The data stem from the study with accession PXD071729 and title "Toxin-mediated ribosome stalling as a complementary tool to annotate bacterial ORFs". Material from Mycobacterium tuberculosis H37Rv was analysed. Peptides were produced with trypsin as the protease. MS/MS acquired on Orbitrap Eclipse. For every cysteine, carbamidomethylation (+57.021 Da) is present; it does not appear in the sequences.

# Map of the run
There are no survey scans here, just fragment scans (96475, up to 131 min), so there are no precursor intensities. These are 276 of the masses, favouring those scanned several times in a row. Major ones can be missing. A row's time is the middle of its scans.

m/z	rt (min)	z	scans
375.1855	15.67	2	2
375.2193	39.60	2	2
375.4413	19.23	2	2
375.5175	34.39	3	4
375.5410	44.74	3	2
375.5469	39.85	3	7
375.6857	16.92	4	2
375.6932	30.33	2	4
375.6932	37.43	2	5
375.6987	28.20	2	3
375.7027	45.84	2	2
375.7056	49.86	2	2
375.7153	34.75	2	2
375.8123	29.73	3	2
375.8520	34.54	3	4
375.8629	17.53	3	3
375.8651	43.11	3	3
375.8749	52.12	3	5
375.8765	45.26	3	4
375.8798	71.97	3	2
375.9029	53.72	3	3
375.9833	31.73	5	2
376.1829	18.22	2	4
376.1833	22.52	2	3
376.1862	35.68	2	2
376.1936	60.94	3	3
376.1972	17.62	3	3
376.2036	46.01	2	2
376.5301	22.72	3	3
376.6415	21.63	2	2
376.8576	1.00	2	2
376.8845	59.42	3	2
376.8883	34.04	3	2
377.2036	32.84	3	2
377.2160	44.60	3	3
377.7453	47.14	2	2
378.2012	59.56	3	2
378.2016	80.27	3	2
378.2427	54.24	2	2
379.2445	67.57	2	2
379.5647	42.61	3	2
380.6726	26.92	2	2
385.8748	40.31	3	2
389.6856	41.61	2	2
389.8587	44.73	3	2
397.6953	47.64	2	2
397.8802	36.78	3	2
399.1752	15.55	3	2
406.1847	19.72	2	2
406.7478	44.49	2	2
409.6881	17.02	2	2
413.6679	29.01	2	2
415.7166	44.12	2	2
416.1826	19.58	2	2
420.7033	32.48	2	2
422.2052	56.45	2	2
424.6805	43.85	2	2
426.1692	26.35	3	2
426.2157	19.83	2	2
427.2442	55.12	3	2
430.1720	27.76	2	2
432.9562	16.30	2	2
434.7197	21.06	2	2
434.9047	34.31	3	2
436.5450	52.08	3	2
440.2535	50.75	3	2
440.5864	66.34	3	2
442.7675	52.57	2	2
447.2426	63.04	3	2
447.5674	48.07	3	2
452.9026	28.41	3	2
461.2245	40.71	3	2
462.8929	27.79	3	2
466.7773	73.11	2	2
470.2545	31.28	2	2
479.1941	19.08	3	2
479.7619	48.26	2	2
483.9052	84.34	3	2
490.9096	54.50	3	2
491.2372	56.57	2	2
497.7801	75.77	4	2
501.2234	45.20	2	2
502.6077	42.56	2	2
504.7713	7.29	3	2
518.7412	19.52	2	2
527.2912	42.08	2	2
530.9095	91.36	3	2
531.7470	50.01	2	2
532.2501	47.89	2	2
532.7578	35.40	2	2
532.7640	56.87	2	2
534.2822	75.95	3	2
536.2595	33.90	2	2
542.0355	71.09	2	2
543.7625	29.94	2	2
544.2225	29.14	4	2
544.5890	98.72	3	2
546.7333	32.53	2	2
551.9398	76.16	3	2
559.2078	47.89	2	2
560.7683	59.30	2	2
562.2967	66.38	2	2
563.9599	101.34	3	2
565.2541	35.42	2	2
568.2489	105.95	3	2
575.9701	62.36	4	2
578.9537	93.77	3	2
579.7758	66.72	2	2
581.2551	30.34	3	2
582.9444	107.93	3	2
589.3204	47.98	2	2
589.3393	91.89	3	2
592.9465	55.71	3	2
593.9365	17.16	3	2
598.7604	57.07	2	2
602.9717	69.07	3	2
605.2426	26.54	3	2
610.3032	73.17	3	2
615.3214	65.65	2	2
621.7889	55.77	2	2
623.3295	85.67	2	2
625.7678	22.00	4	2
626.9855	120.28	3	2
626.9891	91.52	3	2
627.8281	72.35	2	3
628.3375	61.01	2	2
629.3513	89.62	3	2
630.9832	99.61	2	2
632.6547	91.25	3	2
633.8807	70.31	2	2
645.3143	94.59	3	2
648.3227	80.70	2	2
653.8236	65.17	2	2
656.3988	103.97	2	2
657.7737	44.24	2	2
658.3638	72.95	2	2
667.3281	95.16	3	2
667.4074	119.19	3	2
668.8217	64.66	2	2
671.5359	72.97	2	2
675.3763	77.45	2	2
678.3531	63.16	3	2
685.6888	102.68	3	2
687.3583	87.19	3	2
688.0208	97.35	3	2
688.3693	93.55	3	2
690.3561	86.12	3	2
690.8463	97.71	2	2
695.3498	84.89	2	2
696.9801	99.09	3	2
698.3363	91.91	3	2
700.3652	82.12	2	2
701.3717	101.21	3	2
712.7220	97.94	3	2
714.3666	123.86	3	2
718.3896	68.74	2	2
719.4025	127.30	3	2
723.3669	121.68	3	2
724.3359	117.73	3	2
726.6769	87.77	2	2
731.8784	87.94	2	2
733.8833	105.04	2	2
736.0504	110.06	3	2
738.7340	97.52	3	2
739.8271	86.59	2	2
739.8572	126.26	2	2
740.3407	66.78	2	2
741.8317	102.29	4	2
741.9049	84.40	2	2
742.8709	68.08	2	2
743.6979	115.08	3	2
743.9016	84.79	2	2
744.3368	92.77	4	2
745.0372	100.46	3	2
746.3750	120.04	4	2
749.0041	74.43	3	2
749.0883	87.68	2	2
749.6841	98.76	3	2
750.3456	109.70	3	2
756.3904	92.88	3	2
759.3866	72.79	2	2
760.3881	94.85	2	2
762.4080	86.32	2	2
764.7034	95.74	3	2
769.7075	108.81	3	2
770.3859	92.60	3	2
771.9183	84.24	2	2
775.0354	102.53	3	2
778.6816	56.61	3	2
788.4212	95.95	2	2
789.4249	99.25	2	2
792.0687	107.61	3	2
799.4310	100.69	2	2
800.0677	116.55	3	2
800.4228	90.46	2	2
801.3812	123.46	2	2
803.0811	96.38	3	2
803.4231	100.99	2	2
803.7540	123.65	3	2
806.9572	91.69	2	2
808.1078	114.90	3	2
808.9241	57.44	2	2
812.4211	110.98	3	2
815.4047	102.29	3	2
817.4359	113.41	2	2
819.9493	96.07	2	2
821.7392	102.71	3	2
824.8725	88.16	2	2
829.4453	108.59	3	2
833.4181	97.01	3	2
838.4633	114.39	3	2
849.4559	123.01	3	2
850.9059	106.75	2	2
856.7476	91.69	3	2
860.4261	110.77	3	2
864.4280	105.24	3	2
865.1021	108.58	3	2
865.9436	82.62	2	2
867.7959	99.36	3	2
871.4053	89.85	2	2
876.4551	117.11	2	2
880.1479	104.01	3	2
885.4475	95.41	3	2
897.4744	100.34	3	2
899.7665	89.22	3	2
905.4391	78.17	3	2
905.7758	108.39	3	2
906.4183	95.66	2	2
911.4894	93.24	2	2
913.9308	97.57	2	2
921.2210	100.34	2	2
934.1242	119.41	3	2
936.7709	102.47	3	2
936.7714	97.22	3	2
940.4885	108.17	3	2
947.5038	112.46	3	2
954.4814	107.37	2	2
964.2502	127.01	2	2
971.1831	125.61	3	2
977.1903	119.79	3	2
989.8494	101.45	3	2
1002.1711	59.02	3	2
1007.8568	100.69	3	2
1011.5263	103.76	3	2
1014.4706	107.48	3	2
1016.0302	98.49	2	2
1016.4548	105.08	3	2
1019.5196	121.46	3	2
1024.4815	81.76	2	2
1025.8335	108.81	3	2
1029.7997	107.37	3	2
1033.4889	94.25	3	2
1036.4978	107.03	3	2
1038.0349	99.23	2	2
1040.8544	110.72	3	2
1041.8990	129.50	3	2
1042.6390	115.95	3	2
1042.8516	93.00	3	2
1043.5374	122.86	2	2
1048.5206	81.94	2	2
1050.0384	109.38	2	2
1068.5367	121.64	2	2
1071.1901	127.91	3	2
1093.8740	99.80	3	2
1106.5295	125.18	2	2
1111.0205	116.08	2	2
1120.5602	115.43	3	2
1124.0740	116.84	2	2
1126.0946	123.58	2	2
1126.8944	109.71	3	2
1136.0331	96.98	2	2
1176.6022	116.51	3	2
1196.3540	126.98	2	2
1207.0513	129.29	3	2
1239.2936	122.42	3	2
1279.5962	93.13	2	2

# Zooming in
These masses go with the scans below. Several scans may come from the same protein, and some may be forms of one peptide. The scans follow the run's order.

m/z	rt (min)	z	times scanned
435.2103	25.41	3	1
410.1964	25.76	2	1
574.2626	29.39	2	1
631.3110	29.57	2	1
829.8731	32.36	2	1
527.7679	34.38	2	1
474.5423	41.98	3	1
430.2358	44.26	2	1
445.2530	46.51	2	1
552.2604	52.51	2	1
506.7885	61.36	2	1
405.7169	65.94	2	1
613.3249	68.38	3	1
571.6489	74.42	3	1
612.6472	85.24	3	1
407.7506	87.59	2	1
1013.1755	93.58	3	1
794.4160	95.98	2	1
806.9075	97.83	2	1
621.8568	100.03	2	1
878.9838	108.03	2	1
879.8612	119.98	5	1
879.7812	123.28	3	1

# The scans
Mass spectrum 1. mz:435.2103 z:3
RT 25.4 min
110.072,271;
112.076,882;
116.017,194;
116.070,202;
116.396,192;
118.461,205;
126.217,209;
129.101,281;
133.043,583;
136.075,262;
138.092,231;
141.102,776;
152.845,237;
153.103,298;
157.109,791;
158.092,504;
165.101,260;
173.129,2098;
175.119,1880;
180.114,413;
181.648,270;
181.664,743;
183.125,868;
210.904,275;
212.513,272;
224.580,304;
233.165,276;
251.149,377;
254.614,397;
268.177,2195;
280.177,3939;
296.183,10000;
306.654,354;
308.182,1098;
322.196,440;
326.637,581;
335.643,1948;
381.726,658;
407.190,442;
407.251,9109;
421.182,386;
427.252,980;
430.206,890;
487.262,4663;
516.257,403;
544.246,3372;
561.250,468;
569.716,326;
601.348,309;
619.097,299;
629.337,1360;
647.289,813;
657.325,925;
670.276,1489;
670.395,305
Peak identities: 175.119 y1 +R; 487.262 y4 +PQS; 647.289 y5 +C; 430.206 b4; 544.246 b5 +N; 657.325 b6 +L; 157.109 y1-H2O; 158.092 y1-NH3; 629.337 a6; 133.043 C(cam) immonium
Possible sequences:
1) RGSENLCPQSR - confident, 99%
Protein: Probable alcohol dehydrogenase AdhA (adhA, P9WQC1)

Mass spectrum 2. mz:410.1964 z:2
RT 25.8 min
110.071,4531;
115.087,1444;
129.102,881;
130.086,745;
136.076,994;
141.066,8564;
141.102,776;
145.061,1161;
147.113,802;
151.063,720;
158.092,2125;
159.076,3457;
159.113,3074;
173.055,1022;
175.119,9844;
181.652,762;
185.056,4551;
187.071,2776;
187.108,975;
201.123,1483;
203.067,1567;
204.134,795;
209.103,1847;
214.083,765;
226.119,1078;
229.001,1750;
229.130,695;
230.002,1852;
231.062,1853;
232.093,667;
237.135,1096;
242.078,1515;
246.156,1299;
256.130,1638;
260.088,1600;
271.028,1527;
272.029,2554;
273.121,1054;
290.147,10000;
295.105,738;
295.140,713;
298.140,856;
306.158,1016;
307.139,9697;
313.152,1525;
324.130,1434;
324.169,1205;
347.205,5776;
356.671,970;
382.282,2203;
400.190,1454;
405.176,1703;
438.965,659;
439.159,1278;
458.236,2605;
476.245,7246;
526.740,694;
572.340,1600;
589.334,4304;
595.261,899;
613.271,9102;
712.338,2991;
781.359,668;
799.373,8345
Peak identities: 175.119 y1 +R; 246.156 y2 +A; 347.205 y3 +T; 476.245 y4 +E; 589.334 y5 +L; 231.062 b2 +DD; 158.092 y1-NH3; 229.130 y2-NH3; 458.236 y4-H2O; 203.067 a2
Possible sequences:
1) DDLETAR - confident, 99%
Protein: Peptide chain release factor 1 (prfA, P9WHG3)
Probably co-isolated: ADGSVSVHADDR (3+), giving 187.071 b2; 290.147 y2; 405.176 y3; 613.271 y5; 712.338 y6; 799.373 y7

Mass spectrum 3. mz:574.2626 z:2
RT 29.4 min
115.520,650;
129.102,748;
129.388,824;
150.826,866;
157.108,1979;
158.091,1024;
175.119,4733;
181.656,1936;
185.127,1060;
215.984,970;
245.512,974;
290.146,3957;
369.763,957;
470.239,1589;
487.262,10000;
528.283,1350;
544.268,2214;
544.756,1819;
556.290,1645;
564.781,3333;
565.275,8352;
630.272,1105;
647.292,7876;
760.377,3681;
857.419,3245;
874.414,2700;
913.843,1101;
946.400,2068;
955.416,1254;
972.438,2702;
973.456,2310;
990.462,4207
Against scan 1, this peptide measures about 156.10 Da lighter. The peaks in common include scan 1's y1, y4 and y5.
Peak identities: 175.119 y1 +R; 487.262 y4 +PQS; 647.292 y5 +C; 760.377 y6 +L; 874.414 y7 +N; 157.108 y1-H2O; 158.091 y1-NH3; 470.239 y4-NH3
Possible sequences:
1) GSENLCPQSR - confident, 99%
Protein: Probable alcohol dehydrogenase AdhA (adhA, P9WQC1)

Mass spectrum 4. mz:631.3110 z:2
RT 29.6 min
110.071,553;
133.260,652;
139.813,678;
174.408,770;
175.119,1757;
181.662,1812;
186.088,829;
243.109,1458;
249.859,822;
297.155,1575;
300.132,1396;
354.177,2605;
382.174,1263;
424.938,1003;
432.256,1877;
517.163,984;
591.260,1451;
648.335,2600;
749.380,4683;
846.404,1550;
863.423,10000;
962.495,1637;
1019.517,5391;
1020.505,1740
Peak identities: 175.119 y1 +R; 432.256 y4 +SAV; 648.335 y6 +TD; 749.380 y7 +T; 863.423 y8 +N; 962.495 y9 +V; 1019.517 y10 +G; 243.109 b3 +GGQ; 300.132 b4 +G; 846.404 y8-NH3; 382.174 b5-NH3; 186.088 internal-GQ
Possible sequences:
1) GGQGVNTTDSAVR - confident, 99%
Protein: Peptide chain release factor 1 (prfA, P9WHG3)

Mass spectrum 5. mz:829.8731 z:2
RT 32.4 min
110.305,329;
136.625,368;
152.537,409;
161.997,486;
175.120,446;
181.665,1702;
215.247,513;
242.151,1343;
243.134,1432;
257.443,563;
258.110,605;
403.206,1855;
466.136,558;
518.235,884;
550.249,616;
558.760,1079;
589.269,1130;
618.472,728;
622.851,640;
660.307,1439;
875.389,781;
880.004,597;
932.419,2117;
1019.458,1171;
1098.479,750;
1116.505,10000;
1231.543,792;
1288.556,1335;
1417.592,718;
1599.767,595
Peak identities: 175.120 y1 +R; 403.206 y3 +NN; 518.235 y4 +D; 589.269 y5 +A; 660.307 y6 +A; 875.389 y8 +SQ; 932.419 y9 +G; 1019.458 y10 +S; 1116.505 y11 +P; 558.760 y11^2; 1231.543 y12 +D; 1288.556 y13 +G; 1417.592 y14 +E; 242.151 b3 +GAL; 1098.479 y11-H2O; 550.249 y11-NH3^2; 243.134 internal-LE; 258.110 internal-AAD
Possible sequences:
1) GALEGDPSGSQAADNNR - confident, 99%
Protein: Urease subunit alpha (ureC, P9WFF1)

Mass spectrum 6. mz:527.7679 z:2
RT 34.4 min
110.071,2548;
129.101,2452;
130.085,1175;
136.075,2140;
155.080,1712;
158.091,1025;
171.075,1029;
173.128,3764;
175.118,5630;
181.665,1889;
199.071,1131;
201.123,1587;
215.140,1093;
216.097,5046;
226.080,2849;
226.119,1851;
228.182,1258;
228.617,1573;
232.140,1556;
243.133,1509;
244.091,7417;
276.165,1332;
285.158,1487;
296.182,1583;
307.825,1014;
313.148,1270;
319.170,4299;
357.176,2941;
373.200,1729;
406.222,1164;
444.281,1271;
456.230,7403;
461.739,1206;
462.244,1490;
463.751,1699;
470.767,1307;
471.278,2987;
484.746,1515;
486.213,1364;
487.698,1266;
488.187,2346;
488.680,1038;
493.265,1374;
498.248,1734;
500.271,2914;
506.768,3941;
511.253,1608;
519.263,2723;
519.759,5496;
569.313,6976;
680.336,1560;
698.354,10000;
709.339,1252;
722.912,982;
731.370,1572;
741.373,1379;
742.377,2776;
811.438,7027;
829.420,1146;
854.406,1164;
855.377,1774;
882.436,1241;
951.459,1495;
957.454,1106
Peak identities: 175.118 y1 +R; 232.140 y2 +G; 319.170 y3 +S; 456.230 y4 +H; 228.617 y4^2; 569.313 y5 +L; 285.158 y5^2; 698.354 y6 +E; 811.438 y7 +L; 406.222 y7^2; 244.091 b2 +NE; 357.176 b3 +L; 486.213 b4 +E; 158.091 y1-NH3; 680.336 y6-H2O; 461.739 y8-H2O^2; 226.080 b2-H2O; 216.097 a2; 243.133 internal-EL; 110.071 H immonium
Possible sequences:
1) NELELHSGR - confident, 99%
Protein: DUF7159 domain-containing protein (Rv1887, O07745)

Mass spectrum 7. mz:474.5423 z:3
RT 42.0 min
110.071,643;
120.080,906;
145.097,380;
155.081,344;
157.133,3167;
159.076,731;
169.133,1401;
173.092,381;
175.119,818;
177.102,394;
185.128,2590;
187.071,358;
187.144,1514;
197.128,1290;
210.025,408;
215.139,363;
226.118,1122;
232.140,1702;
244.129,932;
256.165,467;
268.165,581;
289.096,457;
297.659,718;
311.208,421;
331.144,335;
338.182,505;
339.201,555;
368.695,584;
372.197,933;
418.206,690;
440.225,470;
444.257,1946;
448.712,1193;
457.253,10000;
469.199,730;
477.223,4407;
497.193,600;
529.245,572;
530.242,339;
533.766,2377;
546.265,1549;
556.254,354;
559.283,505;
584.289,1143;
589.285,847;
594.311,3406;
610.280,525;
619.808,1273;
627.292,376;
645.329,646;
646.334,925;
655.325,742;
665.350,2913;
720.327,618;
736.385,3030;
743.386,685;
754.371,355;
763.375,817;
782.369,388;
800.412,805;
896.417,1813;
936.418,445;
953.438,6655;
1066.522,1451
Peak identities: 175.119 y1 +R; 338.182 y2 +Y; 589.285 y4 +NH; 720.327 y5 +M; 110.071 H immonium
Possible sequences:
1) QLSDEEMNHYR - fairly confident, 90%
Protein: Haloalkane dehalogenase 3 (dhaA, P9WMR9)
Probably co-isolated: IAATLGCAAHPQGR (3+), giving 185.128 b2; 232.140 y2; 256.165 b3; 457.253 y4; 594.311 y5; 665.350 y6; 736.385 y7; 896.417 y8; 953.438 y9; 1066.522 y10

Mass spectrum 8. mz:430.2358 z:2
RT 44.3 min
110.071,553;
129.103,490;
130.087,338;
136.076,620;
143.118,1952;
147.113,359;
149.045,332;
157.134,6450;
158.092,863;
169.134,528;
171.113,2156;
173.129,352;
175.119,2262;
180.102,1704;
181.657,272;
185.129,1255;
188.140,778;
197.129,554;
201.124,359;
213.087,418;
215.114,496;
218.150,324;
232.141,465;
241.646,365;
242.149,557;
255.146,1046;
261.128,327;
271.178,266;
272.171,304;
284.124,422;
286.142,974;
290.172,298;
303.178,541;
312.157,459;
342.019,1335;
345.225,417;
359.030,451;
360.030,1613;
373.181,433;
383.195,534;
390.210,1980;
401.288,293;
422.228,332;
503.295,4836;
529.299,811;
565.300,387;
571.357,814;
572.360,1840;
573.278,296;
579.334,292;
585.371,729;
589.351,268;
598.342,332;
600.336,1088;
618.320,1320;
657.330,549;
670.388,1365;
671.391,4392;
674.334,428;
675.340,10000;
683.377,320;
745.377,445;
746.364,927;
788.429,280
Peak identities: 175.119 y1 +R; 232.141 y2 +G; 303.178 y3 +A; 390.210 y4 +S; 503.295 y5 +L; 618.320 y6 +D; 675.340 y7 +G; 788.429 y8 +L; 185.129 b2 +AL; 242.149 b3 +G; 158.092 y1-NH3; 215.114 y2-NH3; 373.181 y4-NH3; 657.330 y7-H2O; 157.134 a2; 143.118 internal-LG-CO; 171.113 internal-LG; 173.129 internal-LS-CO; 201.124 internal-LS; 286.142 internal-LGD
Possible sequences:
1) ALGDLSAGR - confident, 99%
Protein: Probable alcohol dehydrogenase AdhA (adhA, P9WQC1)

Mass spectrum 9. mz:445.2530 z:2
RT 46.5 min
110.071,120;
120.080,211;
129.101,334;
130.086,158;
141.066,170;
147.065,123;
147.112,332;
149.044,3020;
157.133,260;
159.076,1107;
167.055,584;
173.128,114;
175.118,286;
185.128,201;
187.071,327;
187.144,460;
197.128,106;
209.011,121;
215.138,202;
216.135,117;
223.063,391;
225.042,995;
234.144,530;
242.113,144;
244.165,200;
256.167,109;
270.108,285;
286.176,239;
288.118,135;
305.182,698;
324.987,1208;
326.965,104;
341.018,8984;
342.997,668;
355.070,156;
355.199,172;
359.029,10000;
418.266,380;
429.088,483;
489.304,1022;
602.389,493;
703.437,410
Peak identities: 147.112 y1 +K; 234.144 y2 +S; 305.182 y3 +A; 418.266 y4 +I; 489.304 y5 +A; 602.389 y6 +L; 703.437 y7 +T; 187.071 b2 +DA; 288.118 b3 +T; 129.101 y1-H2O; 130.086 y1-NH3; 216.135 y2-H2O; 270.108 b3-H2O; 159.076 a2
Possible sequences:
1) DATLAIASK - confident, 99%
Protein: Peptide chain release factor 1 (prfA, P9WHG3)

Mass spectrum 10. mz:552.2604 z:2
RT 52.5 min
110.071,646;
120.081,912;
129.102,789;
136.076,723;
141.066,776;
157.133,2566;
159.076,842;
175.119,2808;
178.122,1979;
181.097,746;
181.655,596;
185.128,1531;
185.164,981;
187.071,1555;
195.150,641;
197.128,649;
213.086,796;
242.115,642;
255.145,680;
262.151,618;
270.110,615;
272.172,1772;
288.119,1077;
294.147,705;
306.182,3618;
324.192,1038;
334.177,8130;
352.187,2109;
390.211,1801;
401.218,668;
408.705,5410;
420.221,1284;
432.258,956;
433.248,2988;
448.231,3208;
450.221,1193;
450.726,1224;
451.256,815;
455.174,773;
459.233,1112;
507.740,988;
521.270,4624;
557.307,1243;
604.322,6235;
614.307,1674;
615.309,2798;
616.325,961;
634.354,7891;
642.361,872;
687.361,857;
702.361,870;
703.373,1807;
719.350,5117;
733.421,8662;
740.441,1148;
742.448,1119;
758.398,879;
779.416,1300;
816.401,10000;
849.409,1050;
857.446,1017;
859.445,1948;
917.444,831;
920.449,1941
Peak identities: 175.119 y1 +R; 262.151 y2 +S; 448.231 y3 +W; 604.322 y5 +GV; 719.350 y6 +D; 816.401 y7 +P; 408.705 y7^2; 917.444 y8 +T; 459.233 y8^2; 187.071 b2 +AD; 288.119 b3 +T; 294.147 y5-NH3^2; 450.221 y8-H2O^2; 507.740 y9-H2O^2; 270.110 b3-H2O; 159.076 a2; 450.726 y8-H2O^2 13C
Possible sequences:
1) ADTPDGVWSR - confident, 99%
Protein: Peptide chain release factor 1 (prfA, P9WHG3)
Probably co-isolated: ALAEYGVEPR (2+), giving 185.128 b2; 272.172 y2; 401.218 y3; 557.307 y5; 849.409 y7; 920.449 y8

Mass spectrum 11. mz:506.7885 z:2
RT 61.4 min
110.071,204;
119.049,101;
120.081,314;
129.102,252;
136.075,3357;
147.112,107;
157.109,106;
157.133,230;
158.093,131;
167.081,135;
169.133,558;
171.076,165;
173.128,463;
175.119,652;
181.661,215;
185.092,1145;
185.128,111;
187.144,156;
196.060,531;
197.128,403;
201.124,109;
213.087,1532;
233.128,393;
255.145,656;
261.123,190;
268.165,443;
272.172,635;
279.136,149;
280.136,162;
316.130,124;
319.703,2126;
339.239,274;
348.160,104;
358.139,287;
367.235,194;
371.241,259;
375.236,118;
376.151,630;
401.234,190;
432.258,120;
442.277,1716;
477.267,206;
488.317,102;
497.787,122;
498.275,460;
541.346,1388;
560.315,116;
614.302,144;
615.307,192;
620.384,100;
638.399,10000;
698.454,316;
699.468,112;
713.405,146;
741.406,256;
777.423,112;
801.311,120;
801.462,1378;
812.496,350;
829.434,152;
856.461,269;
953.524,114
Peak identities: 175.119 y1 +R; 272.172 y2 +P; 856.461 y7; 741.406 b6; 157.109 y1-H2O; 158.093 y1-NH3; 255.145 y2-NH3; 713.405 a6; 497.787 parent-H2O^2; 498.275 parent-NH3^2
Possible sequences:
1) RPTLSWPR - fairly confident, 90%
Protein: Haloalkane dehalogenase 3 (dhaA, P9WMR9)
Probably co-isolated: DPYPVAVPR (2+), giving 213.087 b2; 371.241 y3; 376.151 b3; 442.277 y4; 541.346 y5; 638.399 y6; 801.462 y7

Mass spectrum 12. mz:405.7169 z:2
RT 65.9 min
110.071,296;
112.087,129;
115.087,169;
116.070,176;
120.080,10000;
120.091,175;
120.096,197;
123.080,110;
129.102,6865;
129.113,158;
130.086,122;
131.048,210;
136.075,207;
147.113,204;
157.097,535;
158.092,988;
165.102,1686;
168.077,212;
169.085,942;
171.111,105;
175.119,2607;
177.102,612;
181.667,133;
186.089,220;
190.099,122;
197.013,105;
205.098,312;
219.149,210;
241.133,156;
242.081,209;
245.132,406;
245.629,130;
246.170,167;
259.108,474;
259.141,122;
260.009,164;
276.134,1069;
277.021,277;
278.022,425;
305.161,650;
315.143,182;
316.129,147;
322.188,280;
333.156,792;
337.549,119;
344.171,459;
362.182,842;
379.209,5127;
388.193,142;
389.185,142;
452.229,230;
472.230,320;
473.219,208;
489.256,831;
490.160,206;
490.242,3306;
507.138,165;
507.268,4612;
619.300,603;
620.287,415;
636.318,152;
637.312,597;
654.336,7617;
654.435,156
Peak identities: 175.119 y1 +R; 322.188 y2 +F; 379.209 y3 +G; 507.268 y4 +Q; 654.336 y5 +F; 157.097 b2 +GV; 636.318 b6; 158.092 y1-NH3; 305.161 y2-NH3; 362.182 y3-NH3; 489.256 y4-H2O; 490.242 y4-NH3; 637.312 y5-NH3; 129.102 a2; 177.102 internal-GF-CO; 186.089 internal-QG; 205.098 internal-GF; 276.134 internal-FQ; 333.156 internal-FQG; 112.087 R-NH3 immonium; 120.080 F immonium; 129.113 R immonium
Possible sequences:
1) GVFQGFR - confident, 99%
Protein: Haloalkane dehalogenase 3 (dhaA, P9WMR9)

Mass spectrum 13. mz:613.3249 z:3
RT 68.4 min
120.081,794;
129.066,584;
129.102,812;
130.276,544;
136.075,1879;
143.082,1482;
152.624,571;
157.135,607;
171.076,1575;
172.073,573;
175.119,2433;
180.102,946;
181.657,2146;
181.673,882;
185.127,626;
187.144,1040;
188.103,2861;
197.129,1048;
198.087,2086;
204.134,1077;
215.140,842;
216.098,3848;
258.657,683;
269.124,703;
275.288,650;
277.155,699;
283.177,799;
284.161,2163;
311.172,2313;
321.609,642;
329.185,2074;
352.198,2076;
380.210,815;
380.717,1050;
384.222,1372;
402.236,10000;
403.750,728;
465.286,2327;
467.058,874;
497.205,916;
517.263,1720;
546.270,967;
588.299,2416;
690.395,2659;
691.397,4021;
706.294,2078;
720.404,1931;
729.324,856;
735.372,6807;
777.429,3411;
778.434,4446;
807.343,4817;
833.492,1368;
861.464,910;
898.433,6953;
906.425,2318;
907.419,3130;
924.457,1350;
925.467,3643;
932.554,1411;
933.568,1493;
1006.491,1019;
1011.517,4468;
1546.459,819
Peak identities: 175.119 y1 +R; 546.270 y4 +QNE; 706.294 y5 +C; 807.343 y6 +T; 906.425 y7 +V; 588.299 y10^2 +GIV; 215.140 b2 +IT; 352.198 b3 +H; 465.286 b4 +L; 720.404 b7 +PTG; 833.492 b8 +I; 932.554 b9 +V; 735.372 y13-NH3^2; 197.129 b2-H2O; 187.144 a2
Possible sequences:
1) ITHLPTGIVVTCQNER - confident, 99%
Protein: Peptide chain release factor 1 (prfA, P9WHG3)
Probably co-isolated: NTLYFADPTGK (2+), giving 204.134 y2; 216.098 b2; 329.185 b3; 402.236 y4; 517.263 y5; 898.433 y8; 1011.517 y9

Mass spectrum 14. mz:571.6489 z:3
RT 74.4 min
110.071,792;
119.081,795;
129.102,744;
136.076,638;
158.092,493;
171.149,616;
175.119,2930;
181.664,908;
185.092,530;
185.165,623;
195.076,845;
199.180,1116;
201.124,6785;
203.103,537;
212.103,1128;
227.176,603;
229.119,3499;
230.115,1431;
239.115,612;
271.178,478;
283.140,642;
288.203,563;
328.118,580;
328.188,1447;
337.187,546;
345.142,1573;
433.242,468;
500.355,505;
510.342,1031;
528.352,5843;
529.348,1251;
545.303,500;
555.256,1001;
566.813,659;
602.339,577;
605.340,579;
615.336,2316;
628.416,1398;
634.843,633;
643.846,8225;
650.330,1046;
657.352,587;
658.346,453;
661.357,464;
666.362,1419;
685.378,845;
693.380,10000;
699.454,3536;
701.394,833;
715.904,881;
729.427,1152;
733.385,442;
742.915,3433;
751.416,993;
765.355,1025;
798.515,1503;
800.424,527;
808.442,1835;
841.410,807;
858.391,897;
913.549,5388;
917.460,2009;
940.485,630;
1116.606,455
Peak identities: 175.119 y1 +R; 566.813 y10^2; 615.336 y11^2 +P; 643.846 y12^2 +G; 693.380 y13^2 +V; 742.915 y14^2 +V; 229.119 b2 +DL; 328.188 b3 +V; 158.092 y1-NH3; 685.378 y6-NH3; 634.843 y12-H2O^2; 201.124 a2; 185.092 internal-PS; 199.180 internal-II-CO; 227.176 internal-II
Possible sequences:
1) DLVVGPSTEIISGNRR - fairly confident, 90%
Protein: Urease subunit alpha (ureC, P9WFF1)
Probably co-isolated: TQDVAVLQLR (2+), giving 230.115 b2; 288.203 y2; 345.142 b3; 529.348 y4; 628.416 y5; 699.454 y6; 913.549 y8

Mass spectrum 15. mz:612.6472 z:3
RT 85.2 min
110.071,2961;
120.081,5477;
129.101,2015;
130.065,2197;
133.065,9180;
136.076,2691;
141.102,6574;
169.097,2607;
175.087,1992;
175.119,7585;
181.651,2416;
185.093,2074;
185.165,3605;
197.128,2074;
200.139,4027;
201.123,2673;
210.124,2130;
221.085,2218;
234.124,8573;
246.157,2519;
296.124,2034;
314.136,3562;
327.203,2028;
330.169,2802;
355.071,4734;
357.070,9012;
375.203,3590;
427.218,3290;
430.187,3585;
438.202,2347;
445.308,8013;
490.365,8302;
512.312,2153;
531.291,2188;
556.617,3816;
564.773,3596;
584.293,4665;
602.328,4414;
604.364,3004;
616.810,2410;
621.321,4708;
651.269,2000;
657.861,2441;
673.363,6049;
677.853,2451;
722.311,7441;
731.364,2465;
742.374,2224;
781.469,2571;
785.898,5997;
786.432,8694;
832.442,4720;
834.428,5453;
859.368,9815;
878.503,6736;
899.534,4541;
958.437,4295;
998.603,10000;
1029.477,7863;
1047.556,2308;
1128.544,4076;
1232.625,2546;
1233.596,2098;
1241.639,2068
Peak identities: 175.119 y1 +R; 651.269 y5; 722.311 y6 +A; 859.368 y7 +H; 430.187 y7^2; 958.437 y8 +V; 1029.477 y9 +A; 1128.544 y10 +V; 564.773 y10^2; 1241.639 y11 +L; 621.321 y11^2; 677.853 y12^2 +L; 742.374 y13^2 +E; 785.898 y14^2 +S; 834.428 y15^2 +P; 556.617 y15^3; 169.097 b2 +PA; 878.503 b9; 673.363 b13^2; 141.102 a2; 296.124 internal-PSE-H2O; 314.136 internal-PSE; 330.169 internal-SEL; 427.218 internal-PSEL; 110.071 H immonium
Possible sequences:
1) PAPSELLVAVHACGVCR - confident, 99%
Protein: Probable alcohol dehydrogenase AdhA (adhA, P9WQC1)

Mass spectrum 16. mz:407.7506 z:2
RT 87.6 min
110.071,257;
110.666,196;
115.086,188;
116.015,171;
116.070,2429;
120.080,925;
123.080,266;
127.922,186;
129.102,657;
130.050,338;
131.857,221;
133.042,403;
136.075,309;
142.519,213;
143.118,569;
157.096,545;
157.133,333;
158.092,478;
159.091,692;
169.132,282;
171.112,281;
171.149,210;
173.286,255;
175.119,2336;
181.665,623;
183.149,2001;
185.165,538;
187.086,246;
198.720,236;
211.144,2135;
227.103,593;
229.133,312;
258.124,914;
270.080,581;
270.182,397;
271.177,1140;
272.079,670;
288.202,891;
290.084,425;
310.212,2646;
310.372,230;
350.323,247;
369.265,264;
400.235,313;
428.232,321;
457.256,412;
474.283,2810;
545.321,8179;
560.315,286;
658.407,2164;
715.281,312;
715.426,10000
Peak identities: 175.119 y1 +R; 288.202 y2 +L; 474.283 y3 +W; 545.321 y4 +A; 658.407 y5 +I; 715.426 y6 +G; 157.096 b2 +VG; 270.182 b3 +I; 158.092 y1-NH3; 271.177 y2-NH3; 457.256 y3-NH3; 129.102 a2; 143.118 internal-GI-CO; 171.112 internal-GI; 258.124 internal-AW; 428.232 internal-GIAW; 159.091 W immonium
Possible sequences:
1) VGIAWLR - confident, 99%
Protein: Probable alcohol dehydrogenase AdhA (adhA, P9WQC1)

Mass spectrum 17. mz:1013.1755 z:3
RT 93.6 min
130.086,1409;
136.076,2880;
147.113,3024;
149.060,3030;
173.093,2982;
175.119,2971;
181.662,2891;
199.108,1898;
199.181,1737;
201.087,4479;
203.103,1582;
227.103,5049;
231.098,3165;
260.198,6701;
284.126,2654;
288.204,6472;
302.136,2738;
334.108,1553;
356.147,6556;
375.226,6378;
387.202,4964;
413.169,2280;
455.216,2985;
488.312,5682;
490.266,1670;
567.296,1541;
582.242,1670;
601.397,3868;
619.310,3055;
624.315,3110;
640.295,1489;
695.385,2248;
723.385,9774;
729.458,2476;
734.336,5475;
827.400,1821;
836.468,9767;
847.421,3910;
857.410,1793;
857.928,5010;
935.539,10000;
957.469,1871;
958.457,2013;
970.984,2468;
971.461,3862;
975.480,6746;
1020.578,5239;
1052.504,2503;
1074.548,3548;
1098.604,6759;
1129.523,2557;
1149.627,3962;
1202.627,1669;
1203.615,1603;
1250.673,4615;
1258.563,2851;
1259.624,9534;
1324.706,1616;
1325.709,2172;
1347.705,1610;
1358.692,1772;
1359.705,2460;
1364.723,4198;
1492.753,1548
Peak identities: 175.119 y1 +R; 288.204 y2 +L; 490.266 y4 +SD; 619.310 y5 +E; 734.336 y6 +D; 847.421 y7 +I; 975.480 y8 +Q; 1074.548 y9 +V; 1259.624 y11 +GQ; 1358.692 y12 +V; 567.296 b6; 624.315 b7 +G; 723.385 b8 +V; 836.468 b9 +L; 935.539 b10 +V; 1098.604 b11 +Y; 1324.706 b13 +PE; 957.469 y8-H2O; 958.457 y8-NH3; 695.385 a8; 199.108 internal-PE-CO; 227.103 internal-PE; 356.147 internal-EPE; 455.216 internal-PEEV; 582.242 internal-PEPEE; 640.295 internal-PEEVGQ; 136.076 Y immonium; 1325.709 b13 13C; 1359.705 y12 13C
Possible sequences:
1) VHTSAAGVLVYPEPEEVGQVQIDESDLR - confident, 99%
Protein: Peptide chain release factor 1 (prfA, P9WHG3)

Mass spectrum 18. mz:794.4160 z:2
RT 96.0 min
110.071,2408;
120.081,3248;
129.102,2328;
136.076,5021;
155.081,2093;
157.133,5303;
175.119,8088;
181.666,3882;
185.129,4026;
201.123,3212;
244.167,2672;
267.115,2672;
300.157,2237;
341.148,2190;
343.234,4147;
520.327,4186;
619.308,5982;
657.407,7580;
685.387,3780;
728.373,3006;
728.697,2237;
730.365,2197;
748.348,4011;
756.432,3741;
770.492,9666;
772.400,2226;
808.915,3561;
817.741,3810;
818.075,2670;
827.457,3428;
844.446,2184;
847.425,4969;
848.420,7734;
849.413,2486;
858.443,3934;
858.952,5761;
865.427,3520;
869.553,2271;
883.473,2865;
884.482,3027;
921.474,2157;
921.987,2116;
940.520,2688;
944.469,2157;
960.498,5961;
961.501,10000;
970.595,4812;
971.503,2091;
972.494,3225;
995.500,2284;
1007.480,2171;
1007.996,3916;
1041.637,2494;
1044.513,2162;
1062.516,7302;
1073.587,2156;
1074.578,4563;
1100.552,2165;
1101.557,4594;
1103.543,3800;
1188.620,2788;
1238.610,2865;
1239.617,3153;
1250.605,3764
Peak identities: 175.119 y1 +R; 619.308 y5; 748.348 y6 +E; 847.425 y7 +V; 960.498 y8 +L; 1073.587 y9 +L; 185.129 b2 +LA; 300.157 b3 +D; 157.133 a2
Possible sequences:
1) LADTNLLVEVTEDR - confident, 99%
Protein: Urease subunit alpha (ureC, P9WFF1)

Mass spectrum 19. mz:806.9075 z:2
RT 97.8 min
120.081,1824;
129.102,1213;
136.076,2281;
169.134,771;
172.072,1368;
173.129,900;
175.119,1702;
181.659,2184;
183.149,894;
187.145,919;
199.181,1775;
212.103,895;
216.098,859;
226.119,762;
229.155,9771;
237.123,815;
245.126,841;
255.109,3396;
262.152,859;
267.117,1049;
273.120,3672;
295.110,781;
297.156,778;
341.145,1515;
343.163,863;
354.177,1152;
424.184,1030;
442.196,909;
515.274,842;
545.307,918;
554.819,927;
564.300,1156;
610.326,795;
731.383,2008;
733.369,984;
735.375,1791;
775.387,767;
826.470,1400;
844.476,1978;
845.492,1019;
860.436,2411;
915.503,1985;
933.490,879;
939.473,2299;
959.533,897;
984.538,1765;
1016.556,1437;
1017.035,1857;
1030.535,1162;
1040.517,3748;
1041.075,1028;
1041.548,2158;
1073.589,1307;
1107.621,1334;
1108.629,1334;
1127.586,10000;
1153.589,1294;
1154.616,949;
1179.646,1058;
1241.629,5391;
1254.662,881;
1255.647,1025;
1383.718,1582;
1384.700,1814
Peak identities: 175.119 y1 +R; 545.307 y4 +EQL; 731.383 y5 +W; 844.476 y6 +L; 915.503 y7 +A; 1030.535 y8 +D; 1127.586 y9 +P; 564.300 y9^2; 1241.629 y10 +N; 172.072 b2 +GN; 273.120 b3 +T; 255.109 b3-H2O; 354.177 b4-H2O; 245.126 a3
Possible sequences:
1) GNTVNPDALWEQLR - confident, 99%
Protein: Urease subunit alpha (ureC, P9WFF1)

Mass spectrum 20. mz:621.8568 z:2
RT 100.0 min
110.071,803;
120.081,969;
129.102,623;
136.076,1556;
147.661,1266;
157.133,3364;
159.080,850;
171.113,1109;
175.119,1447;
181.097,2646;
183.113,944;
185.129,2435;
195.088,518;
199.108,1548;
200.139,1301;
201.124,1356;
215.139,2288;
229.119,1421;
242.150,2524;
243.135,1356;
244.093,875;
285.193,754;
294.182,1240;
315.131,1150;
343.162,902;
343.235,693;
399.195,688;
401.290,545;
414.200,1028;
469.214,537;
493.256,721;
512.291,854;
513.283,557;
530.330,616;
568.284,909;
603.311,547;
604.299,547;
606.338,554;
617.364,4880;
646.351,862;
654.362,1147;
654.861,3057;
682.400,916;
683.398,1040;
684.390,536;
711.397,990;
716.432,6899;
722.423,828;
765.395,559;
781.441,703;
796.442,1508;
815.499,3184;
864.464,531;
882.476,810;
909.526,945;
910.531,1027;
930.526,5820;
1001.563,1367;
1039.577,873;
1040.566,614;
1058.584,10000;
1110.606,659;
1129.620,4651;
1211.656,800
Peak identities: 175.119 y1 +R; 401.290 y3 +LL; 530.330 y4 +E; 617.364 y5 +S; 716.432 y6 +V; 815.499 y7 +V; 930.526 y8 +D; 1001.563 y9 +A; 1058.584 y10 +G; 1129.620 y11 +A; 185.129 b2 +IA; 242.150 b3 +G; 1040.566 y10-H2O; 157.133 a2; 244.093 internal-GAD; 315.131 internal-AGAD; 343.162 internal-GADV
Possible sequences:
1) IAGADVVSELLR - confident, 99%
Protein: Probable methanol dehydrogenase transcriptional regulatory protein MoxR3 (moxR3, O53314)
Probably co-isolated: IEPTLPTAELNGLLHSR (3+), giving 243.135 b2; 512.291 y4; 682.400 y6; 796.442 y7; 909.526 y8

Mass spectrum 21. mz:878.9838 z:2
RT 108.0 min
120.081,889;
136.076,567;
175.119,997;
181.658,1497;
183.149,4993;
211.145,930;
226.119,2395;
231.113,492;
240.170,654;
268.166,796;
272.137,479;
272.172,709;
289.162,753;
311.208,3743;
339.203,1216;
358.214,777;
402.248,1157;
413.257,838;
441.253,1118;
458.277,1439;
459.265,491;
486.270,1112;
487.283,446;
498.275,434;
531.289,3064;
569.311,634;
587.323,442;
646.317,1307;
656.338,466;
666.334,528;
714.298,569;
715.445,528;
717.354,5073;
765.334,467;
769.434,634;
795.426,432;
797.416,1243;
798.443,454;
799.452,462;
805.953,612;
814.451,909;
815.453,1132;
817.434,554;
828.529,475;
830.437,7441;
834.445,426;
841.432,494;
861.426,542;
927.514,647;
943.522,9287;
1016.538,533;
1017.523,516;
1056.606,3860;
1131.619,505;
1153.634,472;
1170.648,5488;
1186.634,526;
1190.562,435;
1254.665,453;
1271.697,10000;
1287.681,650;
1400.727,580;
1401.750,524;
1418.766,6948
Peak identities: 175.119 y1 +R; 289.162 y2 +N; 402.248 y3 +I; 531.289 y4 +E; 646.317 y5 +D; 717.354 y6 +A; 830.437 y7 +L; 943.522 y8 +L; 1056.606 y9 +L; 1170.648 y10 +N; 1271.697 y11 +T; 1418.766 y12 +F; 226.119 b3 +AGP; 339.203 b4 +I; 486.270 b5 +F; 587.323 b6 +T; 814.451 b8 +NL; 272.137 y2-NH3; 1254.665 y11-NH3; 1401.750 y12-NH3; 805.953 y14-H2O^2; 569.311 b6-H2O; 797.416 b8-NH3; 311.208 a4; 458.277 a5; 183.149 internal-PI-CO; 211.145 internal-PI; 268.166 internal-GPI; 358.214 internal-PIF; 120.081 F immonium
Possible sequences:
1) AGPIFTNLLLADEINR - confident, 99%
Protein: Probable methanol dehydrogenase transcriptional regulatory protein MoxR3 (moxR3, O53314)

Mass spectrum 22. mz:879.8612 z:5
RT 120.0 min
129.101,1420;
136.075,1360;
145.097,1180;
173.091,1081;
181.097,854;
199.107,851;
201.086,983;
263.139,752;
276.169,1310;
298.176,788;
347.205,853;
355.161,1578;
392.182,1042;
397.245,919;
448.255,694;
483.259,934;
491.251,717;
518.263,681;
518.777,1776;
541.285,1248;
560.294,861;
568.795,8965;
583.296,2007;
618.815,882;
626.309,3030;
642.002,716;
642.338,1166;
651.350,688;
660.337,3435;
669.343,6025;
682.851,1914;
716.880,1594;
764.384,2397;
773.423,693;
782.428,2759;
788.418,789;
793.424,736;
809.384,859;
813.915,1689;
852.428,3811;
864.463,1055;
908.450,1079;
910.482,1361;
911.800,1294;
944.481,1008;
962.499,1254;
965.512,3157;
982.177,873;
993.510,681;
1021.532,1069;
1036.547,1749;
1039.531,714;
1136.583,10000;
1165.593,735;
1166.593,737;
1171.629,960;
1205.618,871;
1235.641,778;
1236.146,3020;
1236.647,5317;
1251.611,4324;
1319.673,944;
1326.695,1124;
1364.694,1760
Peak identities: none
Possible sequences: no reliable match

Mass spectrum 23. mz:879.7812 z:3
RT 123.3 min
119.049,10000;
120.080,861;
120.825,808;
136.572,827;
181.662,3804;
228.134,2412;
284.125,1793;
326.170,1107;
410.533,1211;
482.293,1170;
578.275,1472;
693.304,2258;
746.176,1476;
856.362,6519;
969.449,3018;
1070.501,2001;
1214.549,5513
Peak identities: 578.275 y5; 693.304 y6 +D; 856.362 y7 +Y; 969.449 y8 +I; 1070.501 y9 +T; 1214.549 y11 +GS; 228.134 b2 +VQ; 284.125 internal-PAD; 326.170 internal-PDL; 120.080 F immonium
Possible sequences:
1) VQFTPDLLPADLLGSTIYDMQSGR - fairly confident, 90%
Protein: Probable methanol dehydrogenase transcriptional regulatory protein MoxR3 (moxR3, O53314)

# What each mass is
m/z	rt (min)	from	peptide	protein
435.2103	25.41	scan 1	RGSENLCPQSR	adhA
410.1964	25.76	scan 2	DDLETAR	prfA
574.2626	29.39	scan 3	GSENLCPQSR	adhA
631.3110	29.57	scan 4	GGQGVNTTDSAVR	prfA
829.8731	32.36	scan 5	GALEGDPSGSQAADNNR	ureC
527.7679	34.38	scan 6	NELELHSGR	DUF7159 domain-containing protein (O07745)
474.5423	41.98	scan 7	QLSDEEMNHYR	dhaA
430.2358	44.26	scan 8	ALGDLSAGR	adhA
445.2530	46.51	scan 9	DATLAIASK	prfA
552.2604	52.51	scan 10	ADTPDGVWSR	prfA
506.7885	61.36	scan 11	RPTLSWPR	dhaA
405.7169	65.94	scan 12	GVFQGFR	dhaA
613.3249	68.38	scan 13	ITHLPTGIVVTCQNER	prfA
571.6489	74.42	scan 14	DLVVGPSTEIISGNRR	ureC
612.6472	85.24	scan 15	PAPSELLVAVHACGVCR	adhA
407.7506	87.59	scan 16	VGIAWLR	adhA
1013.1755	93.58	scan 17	VHTSAAGVLVYPEPEEVGQVQIDESDLR	prfA
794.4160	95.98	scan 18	LADTNLLVEVTEDR	ureC
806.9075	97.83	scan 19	GNTVNPDALWEQLR	ureC
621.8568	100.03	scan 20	IAGADVVSELLR	moxR3
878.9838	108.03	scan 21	AGPIFTNLLLADEINR	moxR3
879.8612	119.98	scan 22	no label	-
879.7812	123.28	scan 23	VQFTPDLLPADLLGSTIYDMQSGR	moxR3

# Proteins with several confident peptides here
- Scans 1, 3, 8, 15 and 16: 5 peptides of Probable alcohol dehydrogenase AdhA (adhA, P9WQC1). These scans cover residues 36-52, 100-106, 117-127 and 329-337 of its 346 residues.
- Scans 2, 4, 9, 10, 13 and 17: 6 peptides of Peptide chain release factor 1 (prfA, P9WHG3). These scans cover residues 59-65, 157-175, 197-224 and 234-262 of its 357 residues.
- Scans 5, 14, 18 and 19: 4 peptides of Urease subunit alpha (ureC, P9WFF1). These scans cover residues 23-36, 116-131, 204-217 and 393-409 of its 577 residues.
- Scans 7, 11 and 12: 3 peptides of Haloalkane dehalogenase 3 (dhaA, P9WMR9). These scans cover residues 150-156, 182-192 and 203-210 of its 300 residues.
- Scans 20, 21 and 23: 3 peptides of Probable methanol dehydrogenase transcriptional regulatory protein MoxR3 (moxR3, O53314). These scans cover residues 71-94, 99-114 and 299-310 of its 320 residues.